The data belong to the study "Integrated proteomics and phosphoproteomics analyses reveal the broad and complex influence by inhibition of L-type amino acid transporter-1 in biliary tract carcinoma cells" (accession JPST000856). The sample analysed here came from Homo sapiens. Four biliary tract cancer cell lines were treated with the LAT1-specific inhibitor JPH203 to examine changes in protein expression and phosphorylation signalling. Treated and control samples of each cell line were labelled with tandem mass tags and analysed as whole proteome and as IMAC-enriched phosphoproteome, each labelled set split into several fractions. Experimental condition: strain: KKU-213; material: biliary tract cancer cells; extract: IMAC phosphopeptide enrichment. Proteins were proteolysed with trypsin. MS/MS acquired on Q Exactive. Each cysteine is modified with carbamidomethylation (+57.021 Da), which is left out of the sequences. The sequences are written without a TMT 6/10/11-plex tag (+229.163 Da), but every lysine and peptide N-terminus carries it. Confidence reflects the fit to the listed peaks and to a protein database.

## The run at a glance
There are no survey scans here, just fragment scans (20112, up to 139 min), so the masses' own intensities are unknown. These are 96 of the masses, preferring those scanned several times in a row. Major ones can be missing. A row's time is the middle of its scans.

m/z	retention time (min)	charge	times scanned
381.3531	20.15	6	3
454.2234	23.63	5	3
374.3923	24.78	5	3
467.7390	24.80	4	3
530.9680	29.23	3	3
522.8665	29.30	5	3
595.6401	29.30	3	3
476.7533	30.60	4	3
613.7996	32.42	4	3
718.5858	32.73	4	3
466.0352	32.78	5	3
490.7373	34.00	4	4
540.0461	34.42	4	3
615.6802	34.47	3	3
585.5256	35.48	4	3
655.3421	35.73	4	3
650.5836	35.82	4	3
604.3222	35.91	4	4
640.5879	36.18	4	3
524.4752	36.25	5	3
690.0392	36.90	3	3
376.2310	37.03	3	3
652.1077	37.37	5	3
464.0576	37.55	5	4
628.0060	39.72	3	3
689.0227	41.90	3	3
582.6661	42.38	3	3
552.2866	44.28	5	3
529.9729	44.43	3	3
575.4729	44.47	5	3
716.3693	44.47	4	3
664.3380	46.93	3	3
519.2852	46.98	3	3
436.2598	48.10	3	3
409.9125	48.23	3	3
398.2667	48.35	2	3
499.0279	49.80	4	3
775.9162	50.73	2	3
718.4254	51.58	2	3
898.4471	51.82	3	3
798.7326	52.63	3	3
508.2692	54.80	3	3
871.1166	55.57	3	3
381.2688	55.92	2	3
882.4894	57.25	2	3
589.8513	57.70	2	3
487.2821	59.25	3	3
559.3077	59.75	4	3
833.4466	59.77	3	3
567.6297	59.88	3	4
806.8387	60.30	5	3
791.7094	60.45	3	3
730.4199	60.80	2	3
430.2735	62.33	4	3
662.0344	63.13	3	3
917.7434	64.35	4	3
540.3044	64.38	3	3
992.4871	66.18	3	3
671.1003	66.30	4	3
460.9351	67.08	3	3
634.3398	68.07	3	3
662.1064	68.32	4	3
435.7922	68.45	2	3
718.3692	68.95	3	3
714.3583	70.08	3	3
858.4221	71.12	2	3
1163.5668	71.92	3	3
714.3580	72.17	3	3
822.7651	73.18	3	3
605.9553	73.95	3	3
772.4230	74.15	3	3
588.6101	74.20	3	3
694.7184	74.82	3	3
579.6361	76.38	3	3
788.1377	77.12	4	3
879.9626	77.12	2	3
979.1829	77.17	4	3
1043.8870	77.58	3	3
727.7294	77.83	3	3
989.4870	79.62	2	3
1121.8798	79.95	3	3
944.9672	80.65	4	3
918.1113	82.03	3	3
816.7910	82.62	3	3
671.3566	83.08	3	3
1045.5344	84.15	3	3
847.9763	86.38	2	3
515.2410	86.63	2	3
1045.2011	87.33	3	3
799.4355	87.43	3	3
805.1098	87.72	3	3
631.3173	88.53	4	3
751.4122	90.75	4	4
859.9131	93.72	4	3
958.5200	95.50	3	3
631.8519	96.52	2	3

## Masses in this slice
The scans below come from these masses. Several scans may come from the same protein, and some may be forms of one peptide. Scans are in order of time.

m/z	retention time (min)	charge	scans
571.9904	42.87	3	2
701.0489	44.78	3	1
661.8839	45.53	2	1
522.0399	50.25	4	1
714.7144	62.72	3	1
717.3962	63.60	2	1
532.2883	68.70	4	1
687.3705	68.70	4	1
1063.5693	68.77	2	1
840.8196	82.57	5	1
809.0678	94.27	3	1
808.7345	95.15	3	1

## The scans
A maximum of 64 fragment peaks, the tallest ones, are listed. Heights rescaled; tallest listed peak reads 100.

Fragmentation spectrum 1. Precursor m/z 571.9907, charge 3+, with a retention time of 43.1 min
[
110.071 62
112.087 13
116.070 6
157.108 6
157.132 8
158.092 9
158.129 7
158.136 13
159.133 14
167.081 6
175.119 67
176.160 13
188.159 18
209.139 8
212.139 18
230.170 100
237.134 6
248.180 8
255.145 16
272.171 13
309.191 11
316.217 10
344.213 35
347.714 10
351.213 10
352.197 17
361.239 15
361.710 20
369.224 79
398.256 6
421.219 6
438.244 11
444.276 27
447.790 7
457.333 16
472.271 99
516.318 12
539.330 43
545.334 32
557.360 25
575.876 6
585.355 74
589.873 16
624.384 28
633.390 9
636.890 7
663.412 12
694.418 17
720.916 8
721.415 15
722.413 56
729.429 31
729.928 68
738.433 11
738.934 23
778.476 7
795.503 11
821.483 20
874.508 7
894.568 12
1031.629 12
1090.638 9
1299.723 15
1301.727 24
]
Proposed sequence: NQIHVKS[+79.9663]PPR 99%
Annotation: 175.119 -> y1 +R; 272.171 -> y2 +P; 369.224 -> y3 +P; 344.213 -> b1 +N; 472.271 -> b2 +Q; 585.355 -> b3 +I; 722.413 -> b4 +H; 361.710 -> b4^2; 821.483 -> b5 +V; 589.873 -> b6^2 +K; 157.108 -> y1-H2O; 158.092 -> y1-NH3; 255.145 -> y2-NH3; 351.213 -> y3-H2O; 352.197 -> y3-NH3; 438.244 -> y4-H3PO4; 795.503 -> y5-H3PO4; 398.256 -> y5-H3PO4^2; 894.568 -> y6-H3PO4; 447.790 -> y6-H3PO4^2; 1031.629 -> y7-H3PO4; 516.318 -> y7-H3PO4^2; 636.890 -> y9-H3PO4^2; 624.384 -> b7-H3PO4^2; 316.217 -> a1; 444.276 -> a2; 557.360 -> a3; 694.418 -> a4; 539.330 -> precursor-H3PO4^3; 209.139 -> HV-CO internal; 237.134 -> HV internal; 457.333 -> VK internal; 110.071 -> H immonium; 112.087 -> R-NH3 immonium; 230.170 -> tag ion

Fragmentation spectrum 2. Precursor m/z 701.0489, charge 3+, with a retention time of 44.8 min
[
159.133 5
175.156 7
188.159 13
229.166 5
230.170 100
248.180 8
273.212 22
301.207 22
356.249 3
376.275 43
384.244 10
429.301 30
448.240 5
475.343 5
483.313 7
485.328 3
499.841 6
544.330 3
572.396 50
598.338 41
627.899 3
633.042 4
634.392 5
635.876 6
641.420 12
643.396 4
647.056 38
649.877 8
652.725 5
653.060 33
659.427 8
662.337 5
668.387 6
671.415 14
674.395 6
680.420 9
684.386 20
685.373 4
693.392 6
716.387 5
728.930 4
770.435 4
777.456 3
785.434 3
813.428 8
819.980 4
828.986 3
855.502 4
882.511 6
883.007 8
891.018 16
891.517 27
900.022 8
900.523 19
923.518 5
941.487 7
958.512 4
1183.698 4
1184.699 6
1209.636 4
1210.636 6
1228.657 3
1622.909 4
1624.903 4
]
Proposed sequence: AM[+15.9949]VDSQQKS[+79.9663]PVK 95%
Annotation: 376.275 -> y1 +K; 475.343 -> y2 +V; 572.396 -> y3 +P; 301.207 -> b1 +A; 448.240 -> b2 +M[+15.9949]; 662.337 -> b4 +VD; 641.420 -> y4-H3PO4; 499.841 -> y5-H3PO4^2; 627.899 -> y7-H3PO4^2; 671.415 -> y8-H3PO4^2; 728.930 -> y9-H3PO4^2; 384.244 -> b2-CH4SO; 483.313 -> b3-CH4SO; 598.338 -> b4-CH4SO; 685.373 -> b5-CH4SO; 813.428 -> b6-CH4SO; 941.487 -> b7-CH4SO; 716.387 -> b9-H3PO4^2; 273.212 -> a1; 668.387 -> precursor-H3PO4^3; 230.170 -> tag ion

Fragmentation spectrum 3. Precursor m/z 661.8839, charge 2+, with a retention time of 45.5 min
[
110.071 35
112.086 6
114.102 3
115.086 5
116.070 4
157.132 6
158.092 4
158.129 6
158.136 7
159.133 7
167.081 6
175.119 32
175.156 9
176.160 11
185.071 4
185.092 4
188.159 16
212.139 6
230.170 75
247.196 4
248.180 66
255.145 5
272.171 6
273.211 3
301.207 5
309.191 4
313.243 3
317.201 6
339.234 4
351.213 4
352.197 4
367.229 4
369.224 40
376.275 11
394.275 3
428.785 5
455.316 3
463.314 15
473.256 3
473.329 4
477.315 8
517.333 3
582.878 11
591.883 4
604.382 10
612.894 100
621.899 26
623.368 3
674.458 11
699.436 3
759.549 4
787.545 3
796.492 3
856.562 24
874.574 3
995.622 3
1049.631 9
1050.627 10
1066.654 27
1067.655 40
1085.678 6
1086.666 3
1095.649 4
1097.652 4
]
Proposed sequence: SKLS[+79.9663]PPR 99%
Annotation: 175.119 -> y1 +R; 272.171 -> y2 +P; 369.224 -> y3 +P; 317.201 -> b1 +S; 674.458 -> b2 +K; 787.545 -> b3 +L; 158.092 -> y1-NH3; 255.145 -> y2-NH3; 351.213 -> y3-H2O; 352.197 -> y3-NH3; 856.562 -> b4-H3PO4; 428.785 -> b4-H3PO4^2; 477.315 -> b5-H3PO4^2; 759.549 -> a3; 612.894 -> precursor-H3PO4^2; 112.086 -> R-NH3 immonium; 230.170 -> tag ion

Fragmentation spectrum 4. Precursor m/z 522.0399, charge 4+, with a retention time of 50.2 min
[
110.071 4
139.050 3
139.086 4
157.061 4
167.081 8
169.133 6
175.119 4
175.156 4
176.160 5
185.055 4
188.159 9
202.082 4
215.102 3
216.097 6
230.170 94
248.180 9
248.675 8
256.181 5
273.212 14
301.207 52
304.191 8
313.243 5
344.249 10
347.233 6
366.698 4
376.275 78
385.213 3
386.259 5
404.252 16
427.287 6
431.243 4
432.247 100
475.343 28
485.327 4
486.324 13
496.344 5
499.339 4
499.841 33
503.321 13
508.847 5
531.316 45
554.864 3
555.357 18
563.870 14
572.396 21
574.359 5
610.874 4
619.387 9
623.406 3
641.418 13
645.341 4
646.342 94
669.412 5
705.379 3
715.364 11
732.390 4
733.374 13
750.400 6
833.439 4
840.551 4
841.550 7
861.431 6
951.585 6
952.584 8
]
Relative to scan 2, this peptide measures about 15.99 Da lighter. The peaks in common include scan 2's b1, y1, y2 and y3. Shifted by that mass: scan 2's b2 to 432.247, b4 to 646.342.
Proposed sequence: AMVDSQQKS[+79.9663]PVK 99%
Annotation: 376.275 -> y1 +K; 475.343 -> y2 +V; 572.396 -> y3 +P; 301.207 -> b1 +A; 432.247 -> b2 +M; 531.316 -> b3 +V; 646.342 -> b4 +D; 733.374 -> b5 +S; 861.431 -> b6 +Q; 641.418 -> y4-H3PO4; 499.841 -> y5-H3PO4^2; 563.870 -> y6-H3PO4^2; 715.364 -> b5-H2O; 273.212 -> a1; 404.252 -> a2; 503.321 -> a3; 705.379 -> a5; 833.439 -> a6; 215.102 -> VD internal; 216.097 -> SQ internal; 486.324 -> QK internal; 230.170 -> tag ion

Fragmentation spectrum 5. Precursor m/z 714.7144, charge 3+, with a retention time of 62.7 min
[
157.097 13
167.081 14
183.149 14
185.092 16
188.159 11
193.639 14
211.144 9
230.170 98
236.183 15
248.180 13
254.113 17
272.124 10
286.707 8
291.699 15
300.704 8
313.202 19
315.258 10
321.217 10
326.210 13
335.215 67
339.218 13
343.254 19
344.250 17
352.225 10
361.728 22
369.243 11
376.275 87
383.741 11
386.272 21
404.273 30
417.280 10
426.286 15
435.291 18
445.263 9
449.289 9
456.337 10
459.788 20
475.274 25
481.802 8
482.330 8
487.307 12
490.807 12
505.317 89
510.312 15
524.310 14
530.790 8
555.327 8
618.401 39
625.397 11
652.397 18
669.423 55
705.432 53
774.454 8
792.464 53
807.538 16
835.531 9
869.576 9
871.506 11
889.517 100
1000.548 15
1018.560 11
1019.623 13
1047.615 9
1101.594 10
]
Proposed sequence: RITS[+79.9663]PLM[+15.9949]EPSSIEK 80%; or RIT[+79.9663]SPLM[+15.9949]EPSSIEK 20%
Too few site-determining ions to place the modification firmly.
Annotation for the leading candidate: 376.275 -> y1 +K; 505.317 -> y2 +E; 618.401 -> y3 +I; 705.432 -> y4 +S; 792.464 -> y5 +S; 889.517 -> y6 +P; 445.263 -> y6^2; 1018.560 -> y7 +E; 386.272 -> b1 +R; 193.639 -> b1^2; 300.704 -> b3^2 +IT; 487.307 -> y2-H2O; 774.454 -> y5-H2O; 871.506 -> y6-H2O; 1000.548 -> y7-H2O; 1101.594 -> y8-CH4SO; 482.330 -> b2-NH3; 291.699 -> b3-H2O^2; 669.423 -> b4-H3PO4; 335.215 -> b4-H3PO4^2; 383.741 -> b5-H3PO4^2; 157.097 -> PS-CO internal; 167.081 -> PS-H2O internal; 183.149 -> PL-CO internal; 185.092 -> PS internal; 211.144 -> PL internal; 254.113 -> PSS-H2O internal; 272.124 -> PSS internal; 230.170 -> tag ion

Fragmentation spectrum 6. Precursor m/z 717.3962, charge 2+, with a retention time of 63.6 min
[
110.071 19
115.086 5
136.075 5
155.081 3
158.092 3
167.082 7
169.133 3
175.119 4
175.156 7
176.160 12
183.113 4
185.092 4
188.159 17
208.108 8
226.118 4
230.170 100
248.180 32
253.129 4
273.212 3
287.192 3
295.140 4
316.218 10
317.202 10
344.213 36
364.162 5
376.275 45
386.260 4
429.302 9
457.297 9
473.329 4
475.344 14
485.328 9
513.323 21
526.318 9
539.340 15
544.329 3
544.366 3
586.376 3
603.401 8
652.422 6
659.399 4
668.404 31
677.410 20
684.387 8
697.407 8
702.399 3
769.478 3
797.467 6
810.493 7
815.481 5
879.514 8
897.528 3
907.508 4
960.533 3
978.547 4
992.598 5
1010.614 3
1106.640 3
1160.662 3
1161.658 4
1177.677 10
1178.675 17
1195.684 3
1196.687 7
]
Proposed sequence: NIS[+79.9663]GTLYK 80%; or NISGT[+79.9663]LYK 15%
Too few site-determining ions to place the modification firmly.
Annotation for the leading candidate: 376.275 -> y1 +K; 539.340 -> y2 +Y; 652.422 -> y3 +L; 810.493 -> y5 +GT; 344.213 -> b1 +N; 457.297 -> b2 +I; 879.514 -> y6-H3PO4; 992.598 -> y7-H3PO4; 526.318 -> b3-H3PO4; 684.387 -> b5-H3PO4; 797.467 -> b6-H3PO4; 960.533 -> b7-H3PO4; 316.218 -> a1; 429.302 -> a2; 668.404 -> precursor-H3PO4^2; 136.075 -> Y immonium; 230.170 -> tag ion

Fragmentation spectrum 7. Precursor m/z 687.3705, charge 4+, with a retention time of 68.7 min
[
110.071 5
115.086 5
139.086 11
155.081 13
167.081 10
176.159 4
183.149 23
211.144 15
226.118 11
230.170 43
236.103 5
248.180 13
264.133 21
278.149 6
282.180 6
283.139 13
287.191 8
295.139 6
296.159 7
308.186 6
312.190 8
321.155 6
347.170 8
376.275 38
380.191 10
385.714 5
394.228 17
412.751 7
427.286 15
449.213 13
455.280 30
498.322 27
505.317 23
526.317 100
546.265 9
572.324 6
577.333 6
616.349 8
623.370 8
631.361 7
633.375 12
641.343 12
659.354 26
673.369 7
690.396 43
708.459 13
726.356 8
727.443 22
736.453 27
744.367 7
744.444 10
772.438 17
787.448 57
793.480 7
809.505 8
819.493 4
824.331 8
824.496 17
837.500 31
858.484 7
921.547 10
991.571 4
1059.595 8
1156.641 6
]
Proposed sequence: GPAAPLTPGPQS[+79.9663]PPTPLAPGQEK 60%; or GPAAPLTPGPQSPPT[+79.9663]PLAPGQEK 40%
Too few site-determining ions to place the modification firmly.
Annotation for the leading candidate: 376.275 -> y1 +K; 505.317 -> y2 +E; 633.375 -> y3 +Q; 690.396 -> y4 +G; 787.448 -> y5 +P; 394.228 -> y5^2; 858.484 -> y6 +A; 287.191 -> b1 +G; 455.280 -> b3 +PA; 526.317 -> b4 +A; 623.370 -> b5 +P; 736.453 -> b6 +L; 837.500 -> b7 +T; 991.571 -> b9 +PG; 616.349 -> y3-NH3; 308.186 -> y3-H2O^2; 673.369 -> y4-NH3; 385.714 -> y5-NH3^2; 819.493 -> b7-H2O; 427.286 -> a3; 498.322 -> a4; 708.459 -> a6; 809.505 -> a7; 155.081 -> PG internal; 183.149 -> PL-CO internal; 211.144 -> PL internal; 226.118 -> PQ internal; 278.149 -> PPT-H2O internal; 282.180 -> APL internal; 283.139 -> GPQ internal; 296.159 -> PPT internal; 312.190 -> PLT internal; 380.191 -> PGPQ internal; 577.333 -> PPTPLA internal; 230.170 -> tag ion

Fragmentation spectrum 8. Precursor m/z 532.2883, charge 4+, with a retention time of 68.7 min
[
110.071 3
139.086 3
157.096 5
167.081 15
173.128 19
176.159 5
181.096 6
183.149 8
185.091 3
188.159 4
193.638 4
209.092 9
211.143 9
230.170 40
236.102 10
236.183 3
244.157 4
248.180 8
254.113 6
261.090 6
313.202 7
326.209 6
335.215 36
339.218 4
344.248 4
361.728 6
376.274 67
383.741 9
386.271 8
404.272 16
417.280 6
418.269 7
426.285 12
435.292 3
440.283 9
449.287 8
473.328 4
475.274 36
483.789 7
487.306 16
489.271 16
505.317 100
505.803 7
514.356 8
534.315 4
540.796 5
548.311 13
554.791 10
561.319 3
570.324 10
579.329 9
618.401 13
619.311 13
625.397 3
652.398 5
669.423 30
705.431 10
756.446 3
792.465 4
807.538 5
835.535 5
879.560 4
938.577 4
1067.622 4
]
Proposed sequence: RITS[+79.9663]PLMEPSSIEK 85%; or RIT[+79.9663]SPLMEPSSIEK 10%
Too few site-determining ions to place the modification firmly.
Annotation for the leading candidate: 376.274 -> y1 +K; 505.317 -> y2 +E; 618.401 -> y3 +I; 705.431 -> y4 +S; 792.465 -> y5 +S; 386.271 -> b1 +R; 193.638 -> b1^2; 489.271 -> b6^2; 554.791 -> b7^2 +M; 619.311 -> b8^2 +E; 487.306 -> y2-H2O; 244.157 -> y2-H2O^2; 669.423 -> b4-H3PO4; 335.215 -> b4-H3PO4^2; 383.741 -> b5-H3PO4^2; 879.560 -> b6-H3PO4; 440.283 -> b6-H3PO4^2; 505.803 -> b7-H3PO4^2; 570.324 -> b8-H3PO4^2; 157.096 -> PS-CO internal; 167.081 -> PS-H2O internal; 183.149 -> PL-CO internal; 185.091 -> PS internal; 211.143 -> PL internal; 261.090 -> ME internal; 230.170 -> tag ion

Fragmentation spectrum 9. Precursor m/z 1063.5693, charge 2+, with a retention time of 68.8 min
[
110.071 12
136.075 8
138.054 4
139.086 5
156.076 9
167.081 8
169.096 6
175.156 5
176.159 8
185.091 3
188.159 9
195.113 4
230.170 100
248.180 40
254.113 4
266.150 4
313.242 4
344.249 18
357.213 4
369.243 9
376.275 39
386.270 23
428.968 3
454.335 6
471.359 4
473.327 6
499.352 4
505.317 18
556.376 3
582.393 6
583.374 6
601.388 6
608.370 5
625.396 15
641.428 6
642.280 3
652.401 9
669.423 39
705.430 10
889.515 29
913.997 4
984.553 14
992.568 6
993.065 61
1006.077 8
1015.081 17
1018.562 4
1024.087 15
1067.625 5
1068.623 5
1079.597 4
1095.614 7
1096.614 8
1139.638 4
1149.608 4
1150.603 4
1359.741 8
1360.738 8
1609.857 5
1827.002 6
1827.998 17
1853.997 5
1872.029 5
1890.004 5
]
Same neutral mass as scan 8, at another charge and at about the same time. The peaks in common include that scan's b1, y1, y2 and y4.
Proposed sequence: RITS[+79.9663]PLMEPSSIEK 95%
Annotation: 376.275 -> y1 +K; 505.317 -> y2 +E; 705.430 -> y4 +SI; 889.515 -> y6 +PS; 1018.562 -> y7 +E; 1149.608 -> y8 +M; 1359.741 -> y10 +PL; 386.270 -> b1 +R; 499.352 -> b2 +I; 582.393 -> b3-H2O; 583.374 -> b3-NH3; 669.423 -> b4-H3PO4; 1139.638 -> b8-H3PO4; 471.359 -> a2; 230.170 -> tag ion; 1150.603 -> y8 M+1; 1360.738 -> y10 M+1

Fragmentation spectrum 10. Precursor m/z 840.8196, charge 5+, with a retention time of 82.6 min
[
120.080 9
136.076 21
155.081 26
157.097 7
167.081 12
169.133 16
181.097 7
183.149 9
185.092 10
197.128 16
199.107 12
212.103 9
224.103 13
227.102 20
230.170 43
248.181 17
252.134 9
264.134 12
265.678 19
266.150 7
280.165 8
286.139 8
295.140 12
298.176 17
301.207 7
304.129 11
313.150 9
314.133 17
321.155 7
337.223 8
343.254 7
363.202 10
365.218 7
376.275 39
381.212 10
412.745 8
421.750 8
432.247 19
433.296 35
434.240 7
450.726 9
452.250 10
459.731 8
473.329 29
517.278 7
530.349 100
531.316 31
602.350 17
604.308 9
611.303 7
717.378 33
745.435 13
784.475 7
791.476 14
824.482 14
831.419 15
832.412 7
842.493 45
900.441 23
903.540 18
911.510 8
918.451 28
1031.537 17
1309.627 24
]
Proposed sequence: unidentified

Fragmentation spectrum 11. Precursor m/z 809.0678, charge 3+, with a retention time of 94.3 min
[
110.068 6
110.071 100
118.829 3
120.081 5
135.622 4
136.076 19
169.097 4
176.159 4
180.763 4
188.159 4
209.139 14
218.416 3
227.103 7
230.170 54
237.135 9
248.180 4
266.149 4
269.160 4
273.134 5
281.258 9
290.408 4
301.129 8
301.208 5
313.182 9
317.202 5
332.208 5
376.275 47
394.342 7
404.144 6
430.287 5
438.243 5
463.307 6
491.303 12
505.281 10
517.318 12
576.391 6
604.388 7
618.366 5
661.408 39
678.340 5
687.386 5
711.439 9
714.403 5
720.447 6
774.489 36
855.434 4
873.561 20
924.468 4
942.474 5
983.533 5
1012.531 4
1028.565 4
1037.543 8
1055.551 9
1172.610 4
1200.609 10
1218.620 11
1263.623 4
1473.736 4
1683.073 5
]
Proposed sequence: SLSTS[+79.9663]GES[+79.9663]LYHVLGLDK via the M+1 peak 50%; or SLSTS[+79.9663]GESLY[+79.9663]HVLGLDK via the M+1 peak 35%; or SLSTSGES[+79.9663]LY[+79.9663]HVLGLDK via the M+1 peak 10%
Too few site-determining ions to place the modification firmly.
Annotation for the leading candidate: 376.275 -> y1 +K; 491.303 -> y2 +D; 604.388 -> y3 +L; 661.408 -> y4 +G; 774.489 -> y5 +L; 873.561 -> y6 +V; 317.202 -> b1 +S; 430.287 -> b2 +L; 517.318 -> b3 +S; 618.366 -> b4 +T; 687.386 -> b5-H3PO4; 209.139 -> HV-CO internal; 237.135 -> HV internal; 273.134 -> YH-CO internal; 301.129 -> YH internal; 110.071 -> H immonium; 136.076 -> Y immonium; 230.170 -> tag ion

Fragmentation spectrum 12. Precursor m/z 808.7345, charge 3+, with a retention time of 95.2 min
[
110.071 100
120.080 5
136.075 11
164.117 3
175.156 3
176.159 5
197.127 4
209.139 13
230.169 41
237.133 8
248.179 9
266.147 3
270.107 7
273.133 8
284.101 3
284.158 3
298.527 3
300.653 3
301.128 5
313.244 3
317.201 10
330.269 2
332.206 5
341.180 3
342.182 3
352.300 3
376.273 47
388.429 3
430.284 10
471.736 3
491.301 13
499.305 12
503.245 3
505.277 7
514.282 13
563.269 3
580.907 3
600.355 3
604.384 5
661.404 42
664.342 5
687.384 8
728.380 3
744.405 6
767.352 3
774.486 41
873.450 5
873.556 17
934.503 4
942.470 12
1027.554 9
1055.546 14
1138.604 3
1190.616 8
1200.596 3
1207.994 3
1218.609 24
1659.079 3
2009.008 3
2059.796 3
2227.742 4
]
Proposed sequence: SLS[+79.9663]TSGES[+79.9663]LYHVLGLDK 40%; or SLS[+79.9663]TSGESLY[+79.9663]HVLGLDK 35%; or SLST[+79.9663]SGES[+79.9663]LYHVLGLDK 5%; or SLSTS[+79.9663]GES[+79.9663]LYHVLGLDK 5%
Too few site-determining ions to place the modification firmly.
Annotation for the leading candidate: 376.273 -> y1 +K; 491.301 -> y2 +D; 604.384 -> y3 +L; 661.404 -> y4 +G; 774.486 -> y5 +L; 873.556 -> y6 +V; 317.201 -> b1 +S; 430.284 -> b2 +L; 499.305 -> b3-H3PO4; 600.355 -> b4-H3PO4; 687.384 -> b5-H3PO4; 767.352 -> b5-H2O; 744.405 -> b6-H3PO4; 873.450 -> b7-H3PO4; 209.139 -> HV-CO internal; 237.133 -> HV internal; 273.133 -> YH-CO internal; 301.128 -> YH internal; 110.071 -> H immonium; 136.075 -> Y immonium; 230.169 -> tag ion

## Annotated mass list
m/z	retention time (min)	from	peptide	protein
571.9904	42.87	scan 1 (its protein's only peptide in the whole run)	NQIHVKS[+79.9663]PPR	GPS1 (rests on one peptide)
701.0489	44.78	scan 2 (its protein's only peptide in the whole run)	AM[+15.9949]VDSQQKS[+79.9663]PVK	DST (rests on one peptide)
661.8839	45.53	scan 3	SKLS[+79.9663]PPR	MIS18BP1 (or a close relative)
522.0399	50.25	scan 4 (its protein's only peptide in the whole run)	AMVDSQQKS[+79.9663]PVK	DST (rests on one peptide)
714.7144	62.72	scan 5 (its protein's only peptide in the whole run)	RITS[+79.9663]PLM[+15.9949]EPSSIEK (site uncertain)	PSMA5 (rests on one peptide)
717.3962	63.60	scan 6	NIS[+79.9663]GTLYK (site uncertain)	DEAF1
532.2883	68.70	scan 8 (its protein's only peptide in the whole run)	RITS[+79.9663]PLMEPSSIEK (site uncertain)	PSMA5 (rests on one peptide)
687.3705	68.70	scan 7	GPAAPLTPGPQS[+79.9663]PPTPLAPGQEK (site uncertain)	DEAF1
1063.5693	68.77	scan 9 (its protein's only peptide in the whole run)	RITS[+79.9663]PLMEPSSIEK	PSMA5 (rests on one peptide)
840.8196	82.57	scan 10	unknown	-
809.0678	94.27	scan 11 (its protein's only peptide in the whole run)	SLSTS[+79.9663]GES[+79.9663]LYHVLGLDK via the M+1 peak (site uncertain)	DNAJC5 (rests on one peptide)
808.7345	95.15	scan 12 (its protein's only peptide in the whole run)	SLS[+79.9663]TSGES[+79.9663]LYHVLGLDK (site uncertain)	DNAJC5 (rests on one peptide)

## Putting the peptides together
- Scans 6 and 7: 2 peptides of Deformed epidermal autoregulatory factor 1 homolog (DEAF1, O75398). These scans cover residues 165-187 and 209-216 of its 565 residues.